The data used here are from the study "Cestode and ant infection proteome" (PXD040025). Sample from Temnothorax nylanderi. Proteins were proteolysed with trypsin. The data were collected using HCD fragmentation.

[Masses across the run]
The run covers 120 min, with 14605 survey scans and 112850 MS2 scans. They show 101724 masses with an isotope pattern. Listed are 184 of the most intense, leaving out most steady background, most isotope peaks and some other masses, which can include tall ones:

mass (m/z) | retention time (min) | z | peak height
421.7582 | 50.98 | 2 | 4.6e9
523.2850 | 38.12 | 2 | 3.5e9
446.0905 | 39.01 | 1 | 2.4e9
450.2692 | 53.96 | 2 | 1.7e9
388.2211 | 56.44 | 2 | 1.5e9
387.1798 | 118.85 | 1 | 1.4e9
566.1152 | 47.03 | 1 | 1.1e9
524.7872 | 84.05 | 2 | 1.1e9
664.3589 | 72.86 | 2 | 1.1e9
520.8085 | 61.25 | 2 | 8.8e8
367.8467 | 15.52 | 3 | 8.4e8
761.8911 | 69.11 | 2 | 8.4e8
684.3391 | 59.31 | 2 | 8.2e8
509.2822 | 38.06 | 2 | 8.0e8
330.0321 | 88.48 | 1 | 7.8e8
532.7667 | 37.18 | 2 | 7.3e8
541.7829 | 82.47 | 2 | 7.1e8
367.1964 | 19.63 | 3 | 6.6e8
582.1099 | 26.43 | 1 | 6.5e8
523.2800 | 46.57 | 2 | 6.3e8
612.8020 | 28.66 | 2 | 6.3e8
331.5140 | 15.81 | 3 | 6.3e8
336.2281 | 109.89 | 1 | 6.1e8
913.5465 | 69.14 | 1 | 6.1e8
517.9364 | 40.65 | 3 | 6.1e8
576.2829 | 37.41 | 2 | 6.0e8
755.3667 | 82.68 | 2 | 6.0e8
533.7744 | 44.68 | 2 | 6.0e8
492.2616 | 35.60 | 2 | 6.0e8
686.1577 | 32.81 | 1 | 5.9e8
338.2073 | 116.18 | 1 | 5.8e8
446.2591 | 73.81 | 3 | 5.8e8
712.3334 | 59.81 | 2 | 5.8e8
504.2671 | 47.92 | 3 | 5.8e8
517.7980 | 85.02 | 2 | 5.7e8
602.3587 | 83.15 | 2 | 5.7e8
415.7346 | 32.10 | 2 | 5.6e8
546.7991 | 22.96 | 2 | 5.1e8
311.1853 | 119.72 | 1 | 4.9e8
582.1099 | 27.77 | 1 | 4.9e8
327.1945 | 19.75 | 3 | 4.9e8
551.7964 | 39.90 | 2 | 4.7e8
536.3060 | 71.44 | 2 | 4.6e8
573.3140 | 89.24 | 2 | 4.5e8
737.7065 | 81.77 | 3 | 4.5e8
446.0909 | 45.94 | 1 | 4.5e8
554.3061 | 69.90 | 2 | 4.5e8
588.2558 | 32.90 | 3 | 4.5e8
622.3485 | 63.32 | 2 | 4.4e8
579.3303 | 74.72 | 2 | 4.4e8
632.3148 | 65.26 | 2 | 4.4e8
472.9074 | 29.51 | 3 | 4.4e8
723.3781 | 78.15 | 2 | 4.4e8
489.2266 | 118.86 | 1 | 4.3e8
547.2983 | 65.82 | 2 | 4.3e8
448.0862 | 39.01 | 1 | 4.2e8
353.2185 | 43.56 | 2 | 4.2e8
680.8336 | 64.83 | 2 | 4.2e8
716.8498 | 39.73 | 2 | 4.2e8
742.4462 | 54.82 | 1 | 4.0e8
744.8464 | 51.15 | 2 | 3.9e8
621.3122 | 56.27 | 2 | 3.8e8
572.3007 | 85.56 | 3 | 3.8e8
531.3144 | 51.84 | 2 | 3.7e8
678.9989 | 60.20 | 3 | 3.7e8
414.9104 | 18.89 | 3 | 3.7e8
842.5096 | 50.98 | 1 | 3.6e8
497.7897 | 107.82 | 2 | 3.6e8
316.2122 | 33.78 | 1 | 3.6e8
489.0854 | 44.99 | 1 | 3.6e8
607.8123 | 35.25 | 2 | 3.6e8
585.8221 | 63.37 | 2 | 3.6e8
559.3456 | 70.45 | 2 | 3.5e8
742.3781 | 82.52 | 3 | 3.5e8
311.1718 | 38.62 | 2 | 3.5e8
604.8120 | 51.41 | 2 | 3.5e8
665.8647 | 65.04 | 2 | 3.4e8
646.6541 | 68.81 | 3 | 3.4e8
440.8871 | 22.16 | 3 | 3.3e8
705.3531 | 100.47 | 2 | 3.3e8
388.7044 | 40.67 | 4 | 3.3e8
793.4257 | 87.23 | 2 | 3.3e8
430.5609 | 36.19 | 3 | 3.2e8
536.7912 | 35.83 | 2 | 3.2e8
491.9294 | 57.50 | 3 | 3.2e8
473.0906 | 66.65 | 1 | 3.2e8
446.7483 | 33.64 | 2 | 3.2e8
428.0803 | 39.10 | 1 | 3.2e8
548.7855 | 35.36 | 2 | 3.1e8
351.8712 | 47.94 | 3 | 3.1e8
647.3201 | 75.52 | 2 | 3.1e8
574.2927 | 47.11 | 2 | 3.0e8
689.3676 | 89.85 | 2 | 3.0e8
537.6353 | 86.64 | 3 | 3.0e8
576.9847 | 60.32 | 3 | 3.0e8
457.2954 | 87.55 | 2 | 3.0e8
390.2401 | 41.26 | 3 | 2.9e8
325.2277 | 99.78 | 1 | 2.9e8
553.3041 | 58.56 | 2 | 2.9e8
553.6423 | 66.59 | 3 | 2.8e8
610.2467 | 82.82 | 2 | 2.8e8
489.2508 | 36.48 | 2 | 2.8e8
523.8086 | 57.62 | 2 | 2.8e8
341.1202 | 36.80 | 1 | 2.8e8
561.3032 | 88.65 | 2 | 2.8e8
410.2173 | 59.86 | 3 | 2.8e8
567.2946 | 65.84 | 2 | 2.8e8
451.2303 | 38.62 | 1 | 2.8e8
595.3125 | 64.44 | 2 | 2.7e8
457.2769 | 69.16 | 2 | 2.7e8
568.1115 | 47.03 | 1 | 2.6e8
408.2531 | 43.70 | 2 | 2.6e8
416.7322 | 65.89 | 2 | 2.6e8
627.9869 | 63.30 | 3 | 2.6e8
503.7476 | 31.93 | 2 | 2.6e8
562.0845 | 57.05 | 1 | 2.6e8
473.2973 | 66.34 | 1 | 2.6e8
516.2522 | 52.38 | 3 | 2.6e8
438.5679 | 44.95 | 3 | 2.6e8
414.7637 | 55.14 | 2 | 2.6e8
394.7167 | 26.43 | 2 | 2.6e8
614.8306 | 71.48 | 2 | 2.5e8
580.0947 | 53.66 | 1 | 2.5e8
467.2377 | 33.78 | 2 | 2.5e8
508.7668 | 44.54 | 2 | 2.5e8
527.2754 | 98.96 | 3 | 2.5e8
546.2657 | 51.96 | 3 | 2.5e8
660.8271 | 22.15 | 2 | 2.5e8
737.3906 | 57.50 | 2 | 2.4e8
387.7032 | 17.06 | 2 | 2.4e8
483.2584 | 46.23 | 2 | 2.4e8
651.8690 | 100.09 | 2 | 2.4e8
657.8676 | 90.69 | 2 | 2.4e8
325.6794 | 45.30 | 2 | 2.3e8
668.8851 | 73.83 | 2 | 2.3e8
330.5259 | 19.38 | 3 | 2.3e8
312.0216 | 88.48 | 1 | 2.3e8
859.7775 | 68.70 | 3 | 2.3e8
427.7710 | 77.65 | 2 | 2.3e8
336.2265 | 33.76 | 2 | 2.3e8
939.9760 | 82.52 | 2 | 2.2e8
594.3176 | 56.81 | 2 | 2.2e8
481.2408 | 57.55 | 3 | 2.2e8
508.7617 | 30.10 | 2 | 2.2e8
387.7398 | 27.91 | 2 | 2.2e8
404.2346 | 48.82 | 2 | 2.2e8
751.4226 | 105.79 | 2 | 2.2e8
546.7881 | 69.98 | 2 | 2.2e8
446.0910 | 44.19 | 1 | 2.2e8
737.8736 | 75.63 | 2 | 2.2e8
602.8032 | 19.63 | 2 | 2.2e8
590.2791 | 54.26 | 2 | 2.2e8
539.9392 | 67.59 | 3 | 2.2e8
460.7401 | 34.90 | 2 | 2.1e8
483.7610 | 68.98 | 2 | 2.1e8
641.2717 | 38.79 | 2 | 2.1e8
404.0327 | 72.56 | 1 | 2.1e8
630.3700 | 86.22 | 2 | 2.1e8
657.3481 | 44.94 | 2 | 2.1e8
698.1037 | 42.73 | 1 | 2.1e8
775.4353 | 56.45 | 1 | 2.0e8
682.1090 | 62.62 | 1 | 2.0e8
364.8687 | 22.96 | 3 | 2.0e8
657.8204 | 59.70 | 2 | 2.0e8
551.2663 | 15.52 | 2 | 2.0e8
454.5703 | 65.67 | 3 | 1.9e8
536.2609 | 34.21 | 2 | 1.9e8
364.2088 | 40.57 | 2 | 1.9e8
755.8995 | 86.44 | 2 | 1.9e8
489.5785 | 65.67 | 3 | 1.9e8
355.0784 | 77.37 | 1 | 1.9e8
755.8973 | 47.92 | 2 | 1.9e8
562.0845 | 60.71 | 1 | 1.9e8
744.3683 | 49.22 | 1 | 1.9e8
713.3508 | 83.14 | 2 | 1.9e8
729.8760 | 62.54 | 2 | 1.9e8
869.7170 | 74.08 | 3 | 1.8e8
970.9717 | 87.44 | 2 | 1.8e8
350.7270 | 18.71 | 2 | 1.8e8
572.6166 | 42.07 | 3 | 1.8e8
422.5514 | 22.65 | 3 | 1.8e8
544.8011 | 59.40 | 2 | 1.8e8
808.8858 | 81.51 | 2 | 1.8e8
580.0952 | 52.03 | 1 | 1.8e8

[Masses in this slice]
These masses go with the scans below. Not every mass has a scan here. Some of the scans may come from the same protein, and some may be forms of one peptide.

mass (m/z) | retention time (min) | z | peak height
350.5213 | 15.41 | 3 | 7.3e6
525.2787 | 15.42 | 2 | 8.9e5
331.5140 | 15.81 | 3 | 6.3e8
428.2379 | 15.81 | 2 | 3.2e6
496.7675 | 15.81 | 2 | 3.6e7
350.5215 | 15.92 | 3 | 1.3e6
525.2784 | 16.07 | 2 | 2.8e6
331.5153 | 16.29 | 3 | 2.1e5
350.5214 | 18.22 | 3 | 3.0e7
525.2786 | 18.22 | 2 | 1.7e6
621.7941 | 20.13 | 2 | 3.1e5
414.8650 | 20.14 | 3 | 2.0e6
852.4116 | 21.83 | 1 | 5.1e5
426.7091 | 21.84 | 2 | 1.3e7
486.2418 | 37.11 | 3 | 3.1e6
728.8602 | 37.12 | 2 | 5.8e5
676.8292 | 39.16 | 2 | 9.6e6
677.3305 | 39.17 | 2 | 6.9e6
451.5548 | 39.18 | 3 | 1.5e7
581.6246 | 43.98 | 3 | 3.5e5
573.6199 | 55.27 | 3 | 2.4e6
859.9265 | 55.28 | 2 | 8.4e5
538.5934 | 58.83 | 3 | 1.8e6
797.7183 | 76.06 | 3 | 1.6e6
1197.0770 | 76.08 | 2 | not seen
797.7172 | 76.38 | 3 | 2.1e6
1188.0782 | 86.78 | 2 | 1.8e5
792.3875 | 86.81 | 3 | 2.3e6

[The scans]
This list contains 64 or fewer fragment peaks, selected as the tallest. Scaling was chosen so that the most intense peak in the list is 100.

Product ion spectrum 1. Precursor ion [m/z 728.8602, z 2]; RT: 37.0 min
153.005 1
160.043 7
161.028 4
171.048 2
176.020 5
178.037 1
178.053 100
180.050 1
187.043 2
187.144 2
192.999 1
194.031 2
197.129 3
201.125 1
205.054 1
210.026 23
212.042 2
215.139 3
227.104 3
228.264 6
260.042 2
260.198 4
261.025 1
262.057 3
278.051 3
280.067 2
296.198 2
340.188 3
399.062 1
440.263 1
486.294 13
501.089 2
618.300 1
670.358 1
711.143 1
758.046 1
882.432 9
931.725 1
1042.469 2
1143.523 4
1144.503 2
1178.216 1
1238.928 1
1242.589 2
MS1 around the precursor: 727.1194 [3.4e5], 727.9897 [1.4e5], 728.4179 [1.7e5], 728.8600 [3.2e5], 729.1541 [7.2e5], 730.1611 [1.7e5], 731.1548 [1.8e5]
Ions assigned: a2 at 187.144; b2-H2O at 197.129; b2 at 215.139; b3-H2O at 296.198; y4 at 440.263; y6 at 670.358; y8 at 882.432; y9 at 1042.469; y10 at 1143.523; y11 at 1242.589
First choice: ITVTC(+57.02)PDTEGHVK
Posterior probability: 90%

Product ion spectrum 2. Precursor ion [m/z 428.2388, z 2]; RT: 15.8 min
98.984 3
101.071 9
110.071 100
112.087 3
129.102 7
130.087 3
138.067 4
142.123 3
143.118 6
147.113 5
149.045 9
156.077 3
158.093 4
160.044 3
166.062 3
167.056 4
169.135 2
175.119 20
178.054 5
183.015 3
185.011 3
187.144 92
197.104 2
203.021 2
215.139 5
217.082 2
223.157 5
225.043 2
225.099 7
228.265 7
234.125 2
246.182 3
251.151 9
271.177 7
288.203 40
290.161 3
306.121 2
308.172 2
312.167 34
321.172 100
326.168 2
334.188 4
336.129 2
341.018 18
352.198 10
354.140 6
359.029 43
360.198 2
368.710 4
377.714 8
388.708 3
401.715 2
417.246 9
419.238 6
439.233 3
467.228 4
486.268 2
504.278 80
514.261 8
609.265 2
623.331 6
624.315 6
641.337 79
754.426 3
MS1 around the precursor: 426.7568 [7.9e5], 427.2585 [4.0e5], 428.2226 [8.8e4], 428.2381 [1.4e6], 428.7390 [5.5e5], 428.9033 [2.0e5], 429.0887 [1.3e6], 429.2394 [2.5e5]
Ions assigned: Imm-H at 110.071; Imm-R-NH3 at 112.087; y1-NH3 at 158.093; y1 at 175.119; a2 at 187.144; int(HS-CO) at 197.104; b2 at 215.139; int(SE) at 217.082; int(LH-CO) at 223.157; int(HS) at 225.099; int(LH) at 251.151; y2-NH3 at 271.177; y2 at 288.203; y5-H2O^2+ at 312.167; y5^2+ at 321.172; b3-H2O at 334.188; int(HSE-H2O) at 336.129; b3 at 352.198; int(HSE) at 354.140; y6-H2O^2+ at 368.710; y6^2+ at 377.714; y3 at 417.246; precursor-H2O^2+ at 419.238; b4 at 439.233; int(LHSE) at 467.228; y4-H2O at 486.268; y4 at 504.278; y5-H2O at 623.331; y5-NH3 at 624.315; y5 at 641.337; y6 at 754.426
First choice: TLHSEIR
Posterior probability: 99%

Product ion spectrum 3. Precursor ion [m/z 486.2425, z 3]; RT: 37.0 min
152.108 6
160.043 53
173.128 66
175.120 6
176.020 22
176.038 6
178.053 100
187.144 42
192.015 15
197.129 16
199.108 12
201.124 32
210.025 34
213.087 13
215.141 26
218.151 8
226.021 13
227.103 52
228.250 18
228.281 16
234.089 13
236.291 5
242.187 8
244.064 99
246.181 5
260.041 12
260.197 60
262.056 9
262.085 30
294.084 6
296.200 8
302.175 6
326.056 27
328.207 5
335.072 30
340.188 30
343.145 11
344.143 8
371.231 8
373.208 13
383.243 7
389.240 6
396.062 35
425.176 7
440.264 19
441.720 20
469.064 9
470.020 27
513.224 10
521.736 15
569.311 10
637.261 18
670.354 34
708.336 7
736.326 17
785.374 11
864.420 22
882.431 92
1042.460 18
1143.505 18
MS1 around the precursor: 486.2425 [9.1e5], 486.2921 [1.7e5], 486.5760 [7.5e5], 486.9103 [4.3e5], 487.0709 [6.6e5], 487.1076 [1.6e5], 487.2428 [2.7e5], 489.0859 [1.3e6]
Same neutral mass as scan 1, in a different charge state and at about the same time. Shared peaks include scan 1's b2, y4, y6, y8, y9 and y10.
Ions assigned: a2 at 187.144; b2-H2O at 197.129; b2 at 215.141; y2 at 246.181; b3-H2O at 296.200; y3 at 383.243; int(TEGH) at 425.176; y4 at 440.264; y8^2+ at 441.720; y9-NH3^2+ at 513.224; y9^2+ at 521.736; y5 at 569.311; int(PDTEGH) at 637.261; y6 at 670.354; y7 at 785.374; y8-H2O at 864.420; y8 at 882.431; y9 at 1042.460; y10 at 1143.505
First choice: ITVTC(+57.02)PDTEGHVK
Posterior probability: 99%

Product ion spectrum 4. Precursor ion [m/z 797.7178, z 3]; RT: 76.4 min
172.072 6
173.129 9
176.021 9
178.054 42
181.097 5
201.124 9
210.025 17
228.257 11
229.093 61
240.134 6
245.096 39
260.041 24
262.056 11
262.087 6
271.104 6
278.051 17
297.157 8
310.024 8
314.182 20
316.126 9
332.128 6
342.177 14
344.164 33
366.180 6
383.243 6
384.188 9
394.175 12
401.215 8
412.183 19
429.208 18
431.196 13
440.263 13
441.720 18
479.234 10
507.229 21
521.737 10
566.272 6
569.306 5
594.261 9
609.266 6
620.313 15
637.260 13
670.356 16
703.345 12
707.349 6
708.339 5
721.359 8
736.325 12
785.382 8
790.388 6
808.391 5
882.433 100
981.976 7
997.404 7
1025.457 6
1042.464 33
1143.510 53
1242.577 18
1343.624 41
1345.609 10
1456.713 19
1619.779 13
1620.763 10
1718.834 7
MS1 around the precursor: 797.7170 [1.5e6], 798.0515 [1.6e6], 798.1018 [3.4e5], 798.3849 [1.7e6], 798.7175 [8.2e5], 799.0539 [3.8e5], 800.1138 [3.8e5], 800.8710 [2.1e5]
Compared with scan 1, this peptide measures about 934.43 Da heavier. Recurring here: scan 1's y4, y6, y8, y9, y10 and y11.
Ions assigned: int(GN) at 172.072; int(LS-CO) at 173.129; int(LS) at 201.124; b3 at 229.093; int(PM(+15.99)) at 245.096; int(TC(+57.02)) at 262.087; a4 at 314.182; int(SPM(+15.99)) at 332.128; b4 at 342.177; int(PM(+15.99)V) at 344.164; y3 at 383.243; y7-H2O^2+ at 384.188; a5 at 401.215; b5-NH3 at 412.183; b5 at 429.208; int(SPM(+15.99)V) at 431.196; y4 at 440.263; y8^2+ at 441.720; int(PM(+15.99)VY) at 507.229; y9^2+ at 521.737; y5 at 569.306; int(PM(+15.99)VYI) at 620.313; int(PDTEGH) at 637.260; y6 at 670.356; int(PM(+15.99)VYIT) at 721.359; y7 at 785.382; y8 at 882.433; y17^2+ at 981.976; y9 at 1042.464; y10 at 1143.510; y11 at 1242.577; y12 at 1343.624; y13 at 1456.713; y14 at 1619.779; y15 at 1718.834
First choice: GGNLSPM(+15.99)VYITVTC(+57.02)PDTEGHVK
Posterior probability: 99%

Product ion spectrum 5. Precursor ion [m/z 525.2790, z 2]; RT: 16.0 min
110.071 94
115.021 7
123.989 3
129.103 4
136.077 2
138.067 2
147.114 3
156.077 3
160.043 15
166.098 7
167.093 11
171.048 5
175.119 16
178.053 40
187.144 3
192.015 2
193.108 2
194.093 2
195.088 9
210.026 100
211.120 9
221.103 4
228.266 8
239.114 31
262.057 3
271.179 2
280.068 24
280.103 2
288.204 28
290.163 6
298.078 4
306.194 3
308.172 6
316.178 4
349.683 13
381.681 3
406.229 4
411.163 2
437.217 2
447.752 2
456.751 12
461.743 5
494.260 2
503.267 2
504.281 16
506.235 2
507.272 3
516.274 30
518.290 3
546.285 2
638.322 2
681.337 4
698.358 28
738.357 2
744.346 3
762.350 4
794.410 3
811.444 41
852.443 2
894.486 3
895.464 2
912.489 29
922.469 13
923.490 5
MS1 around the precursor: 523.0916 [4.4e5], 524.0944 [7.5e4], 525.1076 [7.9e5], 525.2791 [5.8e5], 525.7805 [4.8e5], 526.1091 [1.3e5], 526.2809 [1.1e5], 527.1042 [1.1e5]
Compared with scan 2, this peptide measures about 194.08 Da heavier. Recurring here: that scan's y1, y2 and y4. Shifted by that mass: that scan's b3 to 546.285 (b4 here).
Ions assigned: Imm-H at 110.071; y1 at 175.119; a2 at 211.120; b2-H2O at 221.103; b2 at 239.114; y2-NH3 at 271.179; y2 at 288.204; int(LH(+57.02)) at 308.172; y5^2+ at 349.683; b6^2+ at 381.681; y6^2+ at 406.229; int(H(+57.02)SE) at 411.163; y7-H2O^2+ at 447.752; y7^2+ at 456.751; y4 at 504.281; precursor-H2O^2+ at 516.274; b4 at 546.285; y5-NH3 at 681.337; y5 at 698.358; b6-H2O at 744.346; b6 at 762.350; y6-NH3 at 794.410; y6 at 811.444; y7-H2O at 894.486; y7-NH3 at 895.464; y7 at 912.489
First choice: HTLH(+57.02)SEIR
Posterior probability: 90%

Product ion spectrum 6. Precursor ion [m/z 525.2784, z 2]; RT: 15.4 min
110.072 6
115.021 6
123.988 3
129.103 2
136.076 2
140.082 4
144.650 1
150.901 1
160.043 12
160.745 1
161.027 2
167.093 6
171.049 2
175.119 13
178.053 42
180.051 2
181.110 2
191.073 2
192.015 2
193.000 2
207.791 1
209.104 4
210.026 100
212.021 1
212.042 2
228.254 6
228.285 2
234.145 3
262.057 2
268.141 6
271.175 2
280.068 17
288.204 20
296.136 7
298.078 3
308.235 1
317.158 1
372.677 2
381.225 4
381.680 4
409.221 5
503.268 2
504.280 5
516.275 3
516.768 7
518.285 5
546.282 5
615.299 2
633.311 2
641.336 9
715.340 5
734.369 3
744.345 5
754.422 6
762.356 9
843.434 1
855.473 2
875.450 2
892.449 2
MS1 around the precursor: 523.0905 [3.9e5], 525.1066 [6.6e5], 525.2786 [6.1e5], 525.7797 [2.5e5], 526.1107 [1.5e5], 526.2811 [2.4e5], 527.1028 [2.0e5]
Same precursor as scan 5. A modification may sit on another residue here, which would move the fragments between the two sites. The peaks in common include that scan's b4, b6, b6^2+, y1, y2 and y4.
Ions assigned: Imm-H at 110.072; a1 at 167.093; y1 at 175.119; a2 at 268.141; y2-NH3 at 271.175; y2 at 288.204; b2 at 296.136; b5^2+ at 317.158; b6-H2O^2+ at 372.677; a3 at 381.225; b6^2+ at 381.680; b3 at 409.221; y4 at 504.280; precursor-H2O^2+ at 516.275; precursor-NH3^2+ at 516.768; a4 at 518.285; b4 at 546.282; b5-H2O at 615.299; b5 at 633.311; y5 at 641.336; b6-H2O at 744.345; y6 at 754.422; b6 at 762.356; y7 at 855.473; b7 at 875.450
First choice: (+57.02)-HTLHSEIR
Posterior probability: 60%
Runners-up: H(+57.02)TLHSEIR (confidence 30%)

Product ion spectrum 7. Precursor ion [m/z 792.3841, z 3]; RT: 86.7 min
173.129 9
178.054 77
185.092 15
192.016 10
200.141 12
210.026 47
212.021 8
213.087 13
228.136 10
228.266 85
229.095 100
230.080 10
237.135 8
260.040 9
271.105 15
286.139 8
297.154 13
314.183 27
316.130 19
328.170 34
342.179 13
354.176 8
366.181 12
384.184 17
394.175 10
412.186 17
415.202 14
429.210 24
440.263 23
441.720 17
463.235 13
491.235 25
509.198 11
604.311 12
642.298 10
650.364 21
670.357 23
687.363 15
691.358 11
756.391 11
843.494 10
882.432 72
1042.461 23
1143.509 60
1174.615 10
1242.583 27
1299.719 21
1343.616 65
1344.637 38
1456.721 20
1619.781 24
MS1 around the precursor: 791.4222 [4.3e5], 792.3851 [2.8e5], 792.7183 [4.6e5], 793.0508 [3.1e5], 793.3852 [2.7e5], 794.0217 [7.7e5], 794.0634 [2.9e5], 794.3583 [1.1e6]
Compared with scan 4, the neutral mass is about 16.00 Da lighter. Recurring here: scan 4's y8, y8^2+, y9, y10, y11, y12, y13 and y14.
Ions assigned: int(SP) at 185.092; int(NL-CO) at 200.141; int(PD) at 213.087; int(NL) at 228.136; b3 at 229.095; int(HV) at 237.135; a4 at 314.183; int(PMV) at 328.170; b4 at 342.179; y7-H2O^2+ at 384.184; b5-NH3 at 412.186; int(SPMV) at 415.202; b5 at 429.210; y4 at 440.263; y8^2+ at 441.720; int(PMVY) at 491.235; y6 at 670.357; y8 at 882.432; y9 at 1042.461; y10 at 1143.509; y11 at 1242.583; y12 at 1343.616; y13 at 1456.721; y14 at 1619.781
First choice: GGNLSPMVYITVTC(+57.02)PDTEGHVK
Posterior probability: 99%

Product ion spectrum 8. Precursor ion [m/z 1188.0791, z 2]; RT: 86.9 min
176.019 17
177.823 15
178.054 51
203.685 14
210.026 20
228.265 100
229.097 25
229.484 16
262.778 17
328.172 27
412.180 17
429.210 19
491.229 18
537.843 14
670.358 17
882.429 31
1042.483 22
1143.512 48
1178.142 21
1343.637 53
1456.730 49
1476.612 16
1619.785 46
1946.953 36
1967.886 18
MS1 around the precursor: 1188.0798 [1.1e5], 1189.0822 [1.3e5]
Same neutral mass as scan 7, at another charge and at about the same time. Recurring here: that scan's b5, y6, y8, y9, y10, y12, y13 and y14.
Ions assigned: b3 at 229.097; int(PMV) at 328.172; b5-NH3 at 412.180; b5 at 429.210; y6 at 670.358; y8 at 882.429; y9 at 1042.483; y10 at 1143.512; y12 at 1343.637; y13 at 1456.730; y14 at 1619.785; y17 at 1946.953
First choice: GGNLSPMVYITVTC(+57.02)PDTEGHVK
Posterior probability: 90%

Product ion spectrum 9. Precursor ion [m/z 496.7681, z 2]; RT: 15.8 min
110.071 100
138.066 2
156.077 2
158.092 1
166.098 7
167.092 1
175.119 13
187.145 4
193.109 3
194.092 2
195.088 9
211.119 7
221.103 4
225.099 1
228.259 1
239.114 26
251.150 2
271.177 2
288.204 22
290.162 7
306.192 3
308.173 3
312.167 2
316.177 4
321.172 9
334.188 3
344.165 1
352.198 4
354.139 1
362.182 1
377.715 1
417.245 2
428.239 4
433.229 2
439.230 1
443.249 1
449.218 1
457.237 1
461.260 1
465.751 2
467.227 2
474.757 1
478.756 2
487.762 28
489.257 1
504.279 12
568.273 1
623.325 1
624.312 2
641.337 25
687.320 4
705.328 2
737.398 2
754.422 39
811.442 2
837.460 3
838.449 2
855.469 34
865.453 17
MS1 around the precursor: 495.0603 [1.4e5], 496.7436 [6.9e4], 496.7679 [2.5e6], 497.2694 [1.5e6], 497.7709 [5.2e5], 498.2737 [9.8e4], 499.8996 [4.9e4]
Compared with scan 5, the neutral mass is about 57.02 Da lighter. Recurring here: scan 5's b2, y1, y2 and y4. Shifted by that mass, divided by the ion's charge: that scan's b4 to 489.257, b6 to 705.328, y5 to 641.337, y5^2+ to 321.172, y6 to 754.422.
Ions assigned: Imm-H at 110.071; y1-NH3 at 158.092; y1 at 175.119; a2 at 211.119; b2-H2O at 221.103; int(HS) at 225.099; b2 at 239.114; int(LH) at 251.150; y2-NH3 at 271.177; y2 at 288.204; y5-H2O^2+ at 312.167; y5^2+ at 321.172; b3-H2O at 334.188; b6-H2O^2+ at 344.165; b3 at 352.198; int(HSE) at 354.139; y6^2+ at 377.715; y3 at 417.245; y7^2+ at 428.239; int(TLHS) at 439.230; a4 at 461.260; int(LHSE) at 467.227; precursor-H2O^2+ at 487.762; b4 at 489.257; y4 at 504.279; y5-H2O at 623.325; y5-NH3 at 624.312; y5 at 641.337; b6-H2O at 687.320; b6 at 705.328; y6-NH3 at 737.398; y6 at 754.422; y7-H2O at 837.460; y7-NH3 at 838.449; y7 at 855.469
First choice: HTLHSEIR
Posterior probability: 99%

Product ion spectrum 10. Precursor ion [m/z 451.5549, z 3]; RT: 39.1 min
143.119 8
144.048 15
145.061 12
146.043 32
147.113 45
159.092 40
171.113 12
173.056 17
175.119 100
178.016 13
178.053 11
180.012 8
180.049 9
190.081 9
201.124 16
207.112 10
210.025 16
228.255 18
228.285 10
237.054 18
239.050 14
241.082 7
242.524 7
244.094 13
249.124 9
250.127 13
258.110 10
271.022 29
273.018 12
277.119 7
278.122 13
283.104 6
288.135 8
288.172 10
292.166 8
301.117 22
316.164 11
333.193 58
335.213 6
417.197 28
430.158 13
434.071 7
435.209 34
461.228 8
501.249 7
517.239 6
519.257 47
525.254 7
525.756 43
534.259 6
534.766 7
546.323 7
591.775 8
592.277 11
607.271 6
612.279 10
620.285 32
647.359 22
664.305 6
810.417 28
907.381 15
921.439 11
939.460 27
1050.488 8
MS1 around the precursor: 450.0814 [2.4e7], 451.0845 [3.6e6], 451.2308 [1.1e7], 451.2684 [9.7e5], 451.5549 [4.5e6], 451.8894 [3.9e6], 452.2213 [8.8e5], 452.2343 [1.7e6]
Ions assigned: a2 at 143.119; y1 at 147.113; Imm-W at 159.092; b2 at 171.113; int(GDQ) at 301.117; y2-NH3 at 316.164; y2 at 333.193; int(GDQE) at 430.158; y7-H2O^2+ at 461.228; y4-H2O at 501.249; y4 at 519.257; y8-H2O^2+ at 525.254; y8-NH3^2+ at 525.756; y8^2+ at 534.259; y8^2+ M+1 at 534.766; y9^2+ at 591.775; y10^2+ at 620.285; y5 at 647.359; y6 at 810.417; y7-H2O at 921.439; y7 at 939.460; y8-NH3 at 1050.488
First choice: LGDQEYKGEWK
Posterior probability: 99%

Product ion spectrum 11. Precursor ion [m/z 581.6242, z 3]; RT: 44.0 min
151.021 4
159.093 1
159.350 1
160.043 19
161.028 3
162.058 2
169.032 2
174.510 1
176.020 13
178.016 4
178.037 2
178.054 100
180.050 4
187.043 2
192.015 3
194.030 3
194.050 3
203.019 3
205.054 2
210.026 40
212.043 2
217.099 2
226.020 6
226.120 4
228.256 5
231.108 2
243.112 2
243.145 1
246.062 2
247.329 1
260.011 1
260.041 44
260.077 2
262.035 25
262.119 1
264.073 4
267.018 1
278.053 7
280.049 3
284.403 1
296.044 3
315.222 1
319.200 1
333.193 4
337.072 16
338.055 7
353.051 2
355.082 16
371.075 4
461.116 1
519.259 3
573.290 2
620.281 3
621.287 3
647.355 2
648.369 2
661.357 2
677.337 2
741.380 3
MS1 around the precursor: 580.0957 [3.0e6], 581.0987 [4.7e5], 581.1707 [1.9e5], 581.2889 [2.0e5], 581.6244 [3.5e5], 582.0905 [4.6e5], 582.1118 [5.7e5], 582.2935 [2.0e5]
Ions assigned: Imm-W at 159.093; b4-H2O^2+ at 243.145; b2 at 262.119; y2 at 333.193; y4 at 519.259; y10^2+ at 620.281; y5 at 647.355
First choice: FNKLGDQEYKGEWK selected as M+1
Posterior probability: 50%
Runners-up: other (confidence 50%)

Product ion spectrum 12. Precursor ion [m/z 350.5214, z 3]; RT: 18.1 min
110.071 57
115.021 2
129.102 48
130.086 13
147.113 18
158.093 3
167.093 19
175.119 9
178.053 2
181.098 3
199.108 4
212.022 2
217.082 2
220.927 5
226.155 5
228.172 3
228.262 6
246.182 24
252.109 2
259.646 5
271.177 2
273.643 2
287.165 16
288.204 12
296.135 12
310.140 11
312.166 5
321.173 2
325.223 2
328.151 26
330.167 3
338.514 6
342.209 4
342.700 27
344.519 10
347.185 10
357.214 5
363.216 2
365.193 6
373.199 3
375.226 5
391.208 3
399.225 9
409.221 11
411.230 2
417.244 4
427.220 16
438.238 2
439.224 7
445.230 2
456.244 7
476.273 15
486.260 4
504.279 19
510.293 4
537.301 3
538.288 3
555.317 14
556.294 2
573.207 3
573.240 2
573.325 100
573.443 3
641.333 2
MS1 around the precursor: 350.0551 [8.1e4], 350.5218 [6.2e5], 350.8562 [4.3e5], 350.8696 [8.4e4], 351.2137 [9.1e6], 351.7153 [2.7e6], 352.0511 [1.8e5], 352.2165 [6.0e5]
Same neutral mass as scan 5, in a different charge state, but 2 min later. A modification may sit on another residue here, which would move the fragments between the two sites. Shared peaks include that scan's y1, y2 and y4.
Ions assigned: Imm-H at 110.071; y1-NH3 at 158.093; a1 at 167.093; y1 at 175.119; y2-NH3 at 271.177; b4^2+ at 273.643; y2 at 288.204; b2 at 296.135; y5-H2O^2+ at 312.166; y5^2+ at 321.173; int(SEI) at 330.167; precursor-H2O^3+ at 344.519; b3-H2O at 391.208; b3 at 409.221; y3 at 417.244; y4-H2O at 486.260; y4 at 504.279; y5 at 641.333
First choice: H(+57.02)TLHSEIR
Posterior probability: 50%
Runners-up: (+57.02)-HTLHSEIR (confidence 20%); other (confidence 30%)

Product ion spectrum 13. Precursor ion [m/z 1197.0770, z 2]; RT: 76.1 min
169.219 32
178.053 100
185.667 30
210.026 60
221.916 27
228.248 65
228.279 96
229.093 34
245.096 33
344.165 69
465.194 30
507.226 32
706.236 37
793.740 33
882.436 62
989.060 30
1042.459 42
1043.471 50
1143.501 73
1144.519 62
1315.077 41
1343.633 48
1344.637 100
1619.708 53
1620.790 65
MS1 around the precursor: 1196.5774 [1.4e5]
Ions assigned: b3 at 229.093; y8 at 882.436; y9 at 1042.459; y9 M+1 at 1043.471; y10 at 1143.501; y12 at 1343.633; y12 M+1 at 1344.637
First choice: GGNLSPM(+15.99)VYITVTC(+57.02)PDTEGHVK selected as M+2
Posterior probability: 60%
Runners-up: other (confidence 40%)

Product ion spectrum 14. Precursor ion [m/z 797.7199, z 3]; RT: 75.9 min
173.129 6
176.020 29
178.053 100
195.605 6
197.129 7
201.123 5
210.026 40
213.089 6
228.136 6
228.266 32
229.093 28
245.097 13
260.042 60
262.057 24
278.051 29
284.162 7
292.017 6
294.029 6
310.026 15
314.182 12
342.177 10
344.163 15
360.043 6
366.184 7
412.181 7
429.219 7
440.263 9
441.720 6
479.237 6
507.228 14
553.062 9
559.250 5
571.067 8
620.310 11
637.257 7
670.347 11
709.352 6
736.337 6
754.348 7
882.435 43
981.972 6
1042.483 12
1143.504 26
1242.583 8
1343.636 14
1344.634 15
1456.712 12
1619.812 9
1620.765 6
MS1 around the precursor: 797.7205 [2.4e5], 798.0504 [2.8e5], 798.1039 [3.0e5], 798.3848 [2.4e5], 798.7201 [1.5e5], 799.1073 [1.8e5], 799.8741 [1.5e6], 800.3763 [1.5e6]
Same precursor as scan 4. Shared peaks include scan 4's y6, y8, y8^2+, y10, y11, y12, y13 and y17^2+.
Ions assigned: b3 at 229.093; a4 at 314.182; b4 at 342.177; int(PM(+15.99)V) at 344.163; b5-NH3 at 412.181; y4 at 440.263; y8^2+ at 441.720; int(PM(+15.99)VY) at 507.228; int(PM(+15.99)VYI) at 620.310; int(PDTEGH) at 637.257; y6 at 670.347; b8-H2O at 754.348; y8 at 882.435; y17^2+ at 981.972; y10 at 1143.504; y11 at 1242.583; y12 at 1343.636; y12 M+1 at 1344.634; y13 at 1456.712
First choice: GGNLSPM(+15.99)VYITVTC(+57.02)PDTEGHVK
Posterior probability: 99%

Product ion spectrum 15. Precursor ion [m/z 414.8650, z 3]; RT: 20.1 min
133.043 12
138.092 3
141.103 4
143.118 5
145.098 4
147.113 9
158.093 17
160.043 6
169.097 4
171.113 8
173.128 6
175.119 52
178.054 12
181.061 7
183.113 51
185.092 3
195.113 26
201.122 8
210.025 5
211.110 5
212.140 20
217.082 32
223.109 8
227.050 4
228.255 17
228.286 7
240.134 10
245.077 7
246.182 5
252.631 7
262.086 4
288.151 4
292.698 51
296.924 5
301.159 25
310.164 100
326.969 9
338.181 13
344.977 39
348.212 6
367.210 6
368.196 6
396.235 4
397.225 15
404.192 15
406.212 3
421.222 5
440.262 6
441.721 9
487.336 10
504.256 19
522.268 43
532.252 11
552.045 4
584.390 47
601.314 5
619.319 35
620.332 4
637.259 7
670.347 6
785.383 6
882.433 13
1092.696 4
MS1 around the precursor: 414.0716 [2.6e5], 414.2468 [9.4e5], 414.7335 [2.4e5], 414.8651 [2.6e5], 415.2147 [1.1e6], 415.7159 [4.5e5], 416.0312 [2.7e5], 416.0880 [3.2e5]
Against scan 3, this peptide measures about 214.13 Da lighter. Recurring here: that scan's y2, y4, y6, y7, y8 and y8^2+.
Ions assigned: Imm-C(cam) at 133.043; y1 at 147.113; a2 at 173.128; b2-H2O at 183.113; b2 at 201.122; y2 at 246.182; y4 at 440.262; y8^2+ at 441.721; y6 at 670.347; y7 at 785.383; y8 at 882.433
First choice: VTC(+57.02)PDTEGHVK
Posterior probability: 90%

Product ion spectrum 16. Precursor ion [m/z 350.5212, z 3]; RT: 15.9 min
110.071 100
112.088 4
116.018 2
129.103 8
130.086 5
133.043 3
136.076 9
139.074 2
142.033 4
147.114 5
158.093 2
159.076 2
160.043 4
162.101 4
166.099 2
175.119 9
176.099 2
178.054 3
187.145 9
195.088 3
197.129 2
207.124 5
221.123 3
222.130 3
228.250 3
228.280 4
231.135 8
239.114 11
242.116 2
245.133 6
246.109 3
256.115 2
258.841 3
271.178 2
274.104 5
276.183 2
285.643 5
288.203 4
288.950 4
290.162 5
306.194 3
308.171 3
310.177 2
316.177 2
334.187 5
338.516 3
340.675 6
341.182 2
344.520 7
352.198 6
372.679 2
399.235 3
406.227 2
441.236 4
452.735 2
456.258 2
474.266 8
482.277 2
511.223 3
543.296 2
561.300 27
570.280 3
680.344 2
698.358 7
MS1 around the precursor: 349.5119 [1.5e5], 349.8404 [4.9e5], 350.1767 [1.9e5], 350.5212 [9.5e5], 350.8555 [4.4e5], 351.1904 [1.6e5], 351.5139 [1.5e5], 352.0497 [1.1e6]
The same neutral mass as scan 5, at another charge and at about the same time. A modification may sit on another residue here, which would move the fragments between the two sites. Shared peaks include that scan's b2, y1, y2, y5 and y6^2+.
Ions assigned: Imm-H at 110.071; Imm-R-NH3 at 112.088; y1-NH3 at 158.093; y1 at 175.119; b2 at 239.114; b4^2+ at 245.133; int(SE(+57.02)-CO) at 246.109; y2-NH3 at 271.178; int(SE(+57.02)) at 274.104; y2 at 288.203; b3-H2O at 334.187; y5-H2O^2+ at 340.675; precursor-H2O^3+ at 344.520; b3 at 352.198; b6-H2O^2+ at 372.679; y6^2+ at 406.227; y3-H2O at 456.258; y3 at 474.266; y4 at 561.300; y5-H2O at 680.344; y5 at 698.358
First choice: HTLHSE(+57.02)IR
Posterior probability: 90%

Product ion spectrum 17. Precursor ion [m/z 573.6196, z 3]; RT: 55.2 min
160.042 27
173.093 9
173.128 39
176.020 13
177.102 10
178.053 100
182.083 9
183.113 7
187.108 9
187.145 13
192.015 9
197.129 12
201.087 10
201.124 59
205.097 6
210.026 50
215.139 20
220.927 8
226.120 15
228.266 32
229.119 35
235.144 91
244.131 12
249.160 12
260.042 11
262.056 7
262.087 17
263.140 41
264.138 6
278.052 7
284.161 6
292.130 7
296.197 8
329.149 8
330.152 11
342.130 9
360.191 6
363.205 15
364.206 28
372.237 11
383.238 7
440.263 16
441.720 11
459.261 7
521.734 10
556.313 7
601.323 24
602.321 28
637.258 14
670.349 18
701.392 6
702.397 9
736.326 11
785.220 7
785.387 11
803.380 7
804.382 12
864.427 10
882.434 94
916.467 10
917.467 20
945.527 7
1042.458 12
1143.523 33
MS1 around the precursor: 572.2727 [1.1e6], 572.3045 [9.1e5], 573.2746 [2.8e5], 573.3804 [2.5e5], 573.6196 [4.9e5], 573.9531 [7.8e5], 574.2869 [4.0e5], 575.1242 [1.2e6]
Against scan 1, the neutral mass is about 262.13 Da heavier. The peaks in common include scan 1's y4, y6, y8, y9 and y10.
Ions assigned: a2 at 235.144; b2 at 263.140; y3 at 383.238; y4 at 440.263; y8^2+ at 441.720; b4-H2O at 459.261; y9^2+ at 521.734; int(PDTEGH) at 637.258; y6 at 670.349; y7 at 785.387; y8-H2O at 864.427; y8 at 882.434; b8-H2O at 916.467; y9 at 1042.458; y10 at 1143.523
First choice: VYITVTC(+57.02)PDTEGHVK
Posterior probability: 99%

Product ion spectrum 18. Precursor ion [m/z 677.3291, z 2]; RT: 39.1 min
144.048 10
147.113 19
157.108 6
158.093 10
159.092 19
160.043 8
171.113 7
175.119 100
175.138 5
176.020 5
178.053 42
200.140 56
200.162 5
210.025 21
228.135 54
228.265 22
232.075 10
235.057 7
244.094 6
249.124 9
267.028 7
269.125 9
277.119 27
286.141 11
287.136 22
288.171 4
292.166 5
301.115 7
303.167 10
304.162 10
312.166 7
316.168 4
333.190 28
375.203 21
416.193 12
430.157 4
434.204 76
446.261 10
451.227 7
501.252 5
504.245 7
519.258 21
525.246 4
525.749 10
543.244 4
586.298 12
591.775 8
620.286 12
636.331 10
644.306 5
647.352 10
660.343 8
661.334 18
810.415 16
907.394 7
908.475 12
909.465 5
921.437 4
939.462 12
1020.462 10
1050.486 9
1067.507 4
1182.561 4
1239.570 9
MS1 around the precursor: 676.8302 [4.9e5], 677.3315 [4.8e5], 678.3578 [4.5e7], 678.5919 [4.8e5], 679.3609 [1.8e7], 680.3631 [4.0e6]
Ions assigned: y1 at 147.113; Imm-W at 159.092; b2 at 171.113; b3 at 286.141; int(GDQ) at 301.115; y2-NH3 at 316.168; y2 at 333.190; int(GDQE) at 430.157; y4-H2O at 501.252; y4 at 519.258; y8-H2O^2+ at 525.246; y8-NH3^2+ at 525.749; b5 at 543.244; y9^2+ at 591.775; y10^2+ at 620.286; y5 at 647.352; y6 at 810.415; y7-H2O at 921.437; y7 at 939.462; b9 at 1020.462; y8-NH3 at 1050.486; y8 at 1067.507; y9 at 1182.561; y10 at 1239.570
First choice: LGDQEYKGEWK selected as M+1
Posterior probability: 99%

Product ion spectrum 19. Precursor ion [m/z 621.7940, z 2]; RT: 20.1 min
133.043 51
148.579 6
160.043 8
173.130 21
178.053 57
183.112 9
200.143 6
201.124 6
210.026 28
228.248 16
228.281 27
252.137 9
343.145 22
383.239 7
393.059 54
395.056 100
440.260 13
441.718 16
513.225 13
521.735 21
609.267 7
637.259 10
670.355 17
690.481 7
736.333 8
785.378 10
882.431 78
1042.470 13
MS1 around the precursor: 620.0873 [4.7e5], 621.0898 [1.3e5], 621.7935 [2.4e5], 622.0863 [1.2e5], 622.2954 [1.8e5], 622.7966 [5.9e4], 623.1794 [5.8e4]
Same neutral mass as scan 15, at another charge and at about the same time. The peaks in common include scan 15's b2, y4, y6, y7, y8 and y8^2+.
Ions assigned: Imm-C(cam) at 133.043; a2 at 173.130; b2-H2O at 183.112; b2 at 201.124; b3-H2O at 343.145; y3 at 383.239; y4 at 440.260; y8^2+ at 441.718; y9-NH3^2+ at 513.225; y9^2+ at 521.735; int(PDTEGH) at 637.259; y6 at 670.355; y7 at 785.378; y8 at 882.431; y9 at 1042.470
First choice: VTC(+57.02)PDTEGHVK
Posterior probability: 99%

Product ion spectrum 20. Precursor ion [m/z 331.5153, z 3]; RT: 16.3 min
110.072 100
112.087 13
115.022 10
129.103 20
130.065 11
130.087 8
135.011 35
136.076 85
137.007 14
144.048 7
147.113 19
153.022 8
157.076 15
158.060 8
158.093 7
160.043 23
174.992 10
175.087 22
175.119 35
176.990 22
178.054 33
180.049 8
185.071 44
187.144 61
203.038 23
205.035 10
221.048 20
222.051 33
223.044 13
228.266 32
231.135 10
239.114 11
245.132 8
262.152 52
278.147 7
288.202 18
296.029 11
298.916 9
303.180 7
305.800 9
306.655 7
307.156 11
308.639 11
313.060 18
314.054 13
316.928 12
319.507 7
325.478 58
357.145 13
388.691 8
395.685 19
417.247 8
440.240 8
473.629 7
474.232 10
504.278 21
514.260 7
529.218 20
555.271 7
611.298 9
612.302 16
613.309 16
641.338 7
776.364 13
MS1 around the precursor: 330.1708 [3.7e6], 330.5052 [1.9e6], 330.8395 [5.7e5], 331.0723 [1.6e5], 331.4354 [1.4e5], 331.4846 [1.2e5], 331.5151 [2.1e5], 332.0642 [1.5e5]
The same neutral mass as scan 9, in a different charge state. Recurring here: scan 9's b2, y1, y2, y3, y4 and y5.
Ions assigned: Imm-H at 110.072; Imm-R-NH3 at 112.087; y1-NH3 at 158.093; y1 at 175.119; b2 at 239.114; b4^2+ at 245.132; y2 at 288.202; y3 at 417.247; y4 at 504.278; y5 at 641.338
First choice: HTLHSEIR
Posterior probability: 99%

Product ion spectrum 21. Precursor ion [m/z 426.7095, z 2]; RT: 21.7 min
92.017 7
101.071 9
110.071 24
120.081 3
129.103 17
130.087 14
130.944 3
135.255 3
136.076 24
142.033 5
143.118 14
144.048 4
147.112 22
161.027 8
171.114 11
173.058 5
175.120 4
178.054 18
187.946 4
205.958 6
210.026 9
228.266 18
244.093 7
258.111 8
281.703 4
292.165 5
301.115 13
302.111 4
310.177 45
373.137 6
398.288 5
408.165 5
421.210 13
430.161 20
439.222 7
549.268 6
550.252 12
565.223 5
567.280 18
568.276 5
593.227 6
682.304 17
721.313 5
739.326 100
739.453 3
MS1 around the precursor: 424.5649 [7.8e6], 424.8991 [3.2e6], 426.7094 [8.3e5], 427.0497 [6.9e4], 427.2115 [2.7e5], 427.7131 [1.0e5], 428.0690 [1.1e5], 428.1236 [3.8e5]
Compared with scan 10, the neutral mass is about 500.24 Da lighter. The peaks in common include that scan's b2 and y1. Shifted by that mass: scan 10's y6 to 310.177 (y2 here), y7 to 439.222 (y3 here).
Ions assigned: Imm-Q at 101.071; y1-H2O at 129.103; y1-NH3 at 130.087; Imm-Y at 136.076; a2 at 143.118; y1 at 147.112; b2 at 171.114; int(GD) at 173.058; int(DQ) at 244.093; int(QE) at 258.111; y2-H2O at 292.165; int(GDQ) at 301.115; y2 at 310.177; int(DQE) at 373.137; y3-H2O at 421.210; int(GDQE) at 430.161; y3 at 439.222; y4-H2O at 549.268; y4-NH3 at 550.252; y4 at 567.280; y5 at 682.304; y6-H2O at 721.313; y6 at 739.326
First choice: LGDQEYK
Posterior probability: 99%

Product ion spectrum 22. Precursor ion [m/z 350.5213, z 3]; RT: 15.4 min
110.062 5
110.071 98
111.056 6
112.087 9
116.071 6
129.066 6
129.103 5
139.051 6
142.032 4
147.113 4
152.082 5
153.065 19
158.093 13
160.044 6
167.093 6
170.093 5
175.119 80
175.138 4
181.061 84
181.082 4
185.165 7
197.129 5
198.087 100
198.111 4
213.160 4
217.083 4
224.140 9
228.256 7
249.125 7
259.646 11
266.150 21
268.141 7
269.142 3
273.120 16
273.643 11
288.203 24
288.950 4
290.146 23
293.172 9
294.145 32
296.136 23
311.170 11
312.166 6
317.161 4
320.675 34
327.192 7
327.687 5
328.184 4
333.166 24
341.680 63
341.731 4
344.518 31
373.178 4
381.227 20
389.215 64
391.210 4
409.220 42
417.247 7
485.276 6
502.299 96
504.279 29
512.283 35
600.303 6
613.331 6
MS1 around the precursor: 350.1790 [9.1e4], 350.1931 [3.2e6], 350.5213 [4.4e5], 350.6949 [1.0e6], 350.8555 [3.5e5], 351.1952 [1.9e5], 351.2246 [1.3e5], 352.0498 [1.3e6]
The same neutral mass as scan 5, at another charge. A modification may sit on another residue here, which would move the fragments between the two sites. Shared peaks include scan 5's y1, y2 and y4.
Ions assigned: Imm-H at 110.071; Imm-R-NH3 at 112.087; y1-NH3 at 158.093; a1 at 167.093; y1 at 175.119; a2 at 268.141; b4^2+ at 273.643; y2 at 288.203; b2 at 296.136; y5-H2O^2+ at 312.166; b5^2+ at 317.161; precursor-H2O^3+ at 344.518; a3 at 381.227; b3-H2O at 391.210; b3 at 409.220; y3 at 417.247; y4 at 504.279
First choice: H(+57.02)TLHSEIR
Posterior probability: 60%
Runners-up: (+57.02)-HTLHSEIR (confidence 10%); other (confidence 30%)

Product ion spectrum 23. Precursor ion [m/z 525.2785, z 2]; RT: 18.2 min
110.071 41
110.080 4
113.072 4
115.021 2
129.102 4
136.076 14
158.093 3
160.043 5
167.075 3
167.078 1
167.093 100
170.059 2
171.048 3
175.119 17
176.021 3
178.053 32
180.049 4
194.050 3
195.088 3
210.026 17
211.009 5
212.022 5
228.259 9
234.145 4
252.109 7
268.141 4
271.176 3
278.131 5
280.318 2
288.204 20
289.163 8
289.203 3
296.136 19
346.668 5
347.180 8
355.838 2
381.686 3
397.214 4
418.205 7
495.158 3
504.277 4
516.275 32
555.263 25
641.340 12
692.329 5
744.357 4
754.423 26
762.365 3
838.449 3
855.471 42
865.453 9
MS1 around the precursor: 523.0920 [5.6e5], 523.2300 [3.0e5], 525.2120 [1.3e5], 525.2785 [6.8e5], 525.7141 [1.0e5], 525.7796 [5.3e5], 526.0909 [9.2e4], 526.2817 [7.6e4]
The same precursor as scan 5, but 2 min later. A modification may sit on another residue here, which would move the fragments between the two sites. Recurring here: that scan's b6, b6^2+, y1, y2 and y4.
Ions assigned: Imm-H at 110.071; y1-NH3 at 158.093; a1 at 167.093; y1 at 175.119; a2 at 268.141; y2-NH3 at 271.176; y2 at 288.204; b2 at 296.136; b6^2+ at 381.686; y4 at 504.277; precursor-H2O^2+ at 516.275; y5 at 641.340; y6 at 754.423; b6 at 762.365; y7-NH3 at 838.449; y7 at 855.471
First choice: H(+57.02)TLHSEIR
Posterior probability: 65%
Runners-up: (+57.02)-HTLHSEIR (confidence 25%)

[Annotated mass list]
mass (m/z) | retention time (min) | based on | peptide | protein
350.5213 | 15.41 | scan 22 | H(+57.02)TLHSEIR (uncertain) | Apolipophorins (A0A4S2KSG0), if the peptide is right
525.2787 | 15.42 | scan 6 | (+57.02)-HTLHSEIR (site uncertain) | Apolipophorins (A0A4S2KSG0)
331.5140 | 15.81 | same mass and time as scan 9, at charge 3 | HTLHSEIR | Apolipophorins (A0A4S2KSG0)
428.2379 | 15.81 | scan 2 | TLHSEIR | Apolipophorins (A0A4S2KSG0)
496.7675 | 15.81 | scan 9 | HTLHSEIR | Apolipophorins (A0A4S2KSG0)
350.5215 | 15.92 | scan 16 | HTLHSE(+57.02)IR | Apolipophorins (A0A4S2KSG0)
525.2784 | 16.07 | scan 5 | HTLH(+57.02)SEIR | Apolipophorins (A0A4S2KSG0)
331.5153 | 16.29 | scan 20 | HTLHSEIR | Apolipophorins (A0A4S2KSG0)
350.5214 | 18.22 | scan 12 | H(+57.02)TLHSEIR (uncertain) | Apolipophorins (A0A4S2KSG0), if the peptide is right
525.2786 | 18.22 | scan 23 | H(+57.02)TLHSEIR (site uncertain) | Apolipophorins (A0A4S2KSG0)
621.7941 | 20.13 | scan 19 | VTC(+57.02)PDTEGHVK | Apolipophorins (A0A4S2KSG0)
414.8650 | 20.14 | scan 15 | VTC(+57.02)PDTEGHVK | Apolipophorins (A0A4S2KSG0)
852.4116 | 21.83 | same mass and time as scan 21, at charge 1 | LGDQEYK | Apolipophorins (A0A4S2KSG0)
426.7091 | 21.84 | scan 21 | LGDQEYK | Apolipophorins (A0A4S2KSG0)
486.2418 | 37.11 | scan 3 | ITVTC(+57.02)PDTEGHVK | Apolipophorins (A0A4S2KSG0)
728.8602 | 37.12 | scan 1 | ITVTC(+57.02)PDTEGHVK | Apolipophorins (A0A4S2KSG0)
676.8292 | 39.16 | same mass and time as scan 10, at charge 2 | LGDQEYKGEWK | Apolipophorins (A0A4S2KSG0)
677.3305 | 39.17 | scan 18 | LGDQEYKGEWK selected as M+1 | Apolipophorins (A0A4S2KSG0)
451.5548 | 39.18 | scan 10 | LGDQEYKGEWK | Apolipophorins (A0A4S2KSG0)
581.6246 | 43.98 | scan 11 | FNKLGDQEYKGEWK selected as M+1 (uncertain) | Apolipophorins (A0A4S2KSG0), if the peptide is right
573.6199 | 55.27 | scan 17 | VYITVTC(+57.02)PDTEGHVK | Apolipophorins (A0A4S2KSG0)
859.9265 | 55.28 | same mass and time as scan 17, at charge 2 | VYITVTC(+57.02)PDTEGHVK | Apolipophorins (A0A4S2KSG0)
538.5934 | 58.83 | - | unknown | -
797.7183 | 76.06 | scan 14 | GGNLSPM(+15.99)VYITVTC(+57.02)PDTEGHVK | Apolipophorins (A0A4S2KSG0)
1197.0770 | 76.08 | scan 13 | GGNLSPM(+15.99)VYITVTC(+57.02)PDTEGHVK selected as M+2 (uncertain) | Apolipophorins (A0A4S2KSG0), if the peptide is right
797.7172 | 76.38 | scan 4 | GGNLSPM(+15.99)VYITVTC(+57.02)PDTEGHVK | Apolipophorins (A0A4S2KSG0)
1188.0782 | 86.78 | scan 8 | GGNLSPMVYITVTC(+57.02)PDTEGHVK | Apolipophorins (A0A4S2KSG0)
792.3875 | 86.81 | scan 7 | GGNLSPMVYITVTC(+57.02)PDTEGHVK | Apolipophorins (A0A4S2KSG0)

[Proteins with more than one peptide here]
- Scans 1, 2, 3, 4, 5, 6, 7, 8, 9, 10, 14, 15, 16, 17, 18, 19, 20, 21 and 23: 8 peptides of Apolipophorins (DBV15_00558, A0A4S2KSG0, Temnothorax longispinosus). These scans cover residues 1927-1956 and 1960-1970 of its 3437 residues. Scans 11, 12, 13 and 22 may belong here too.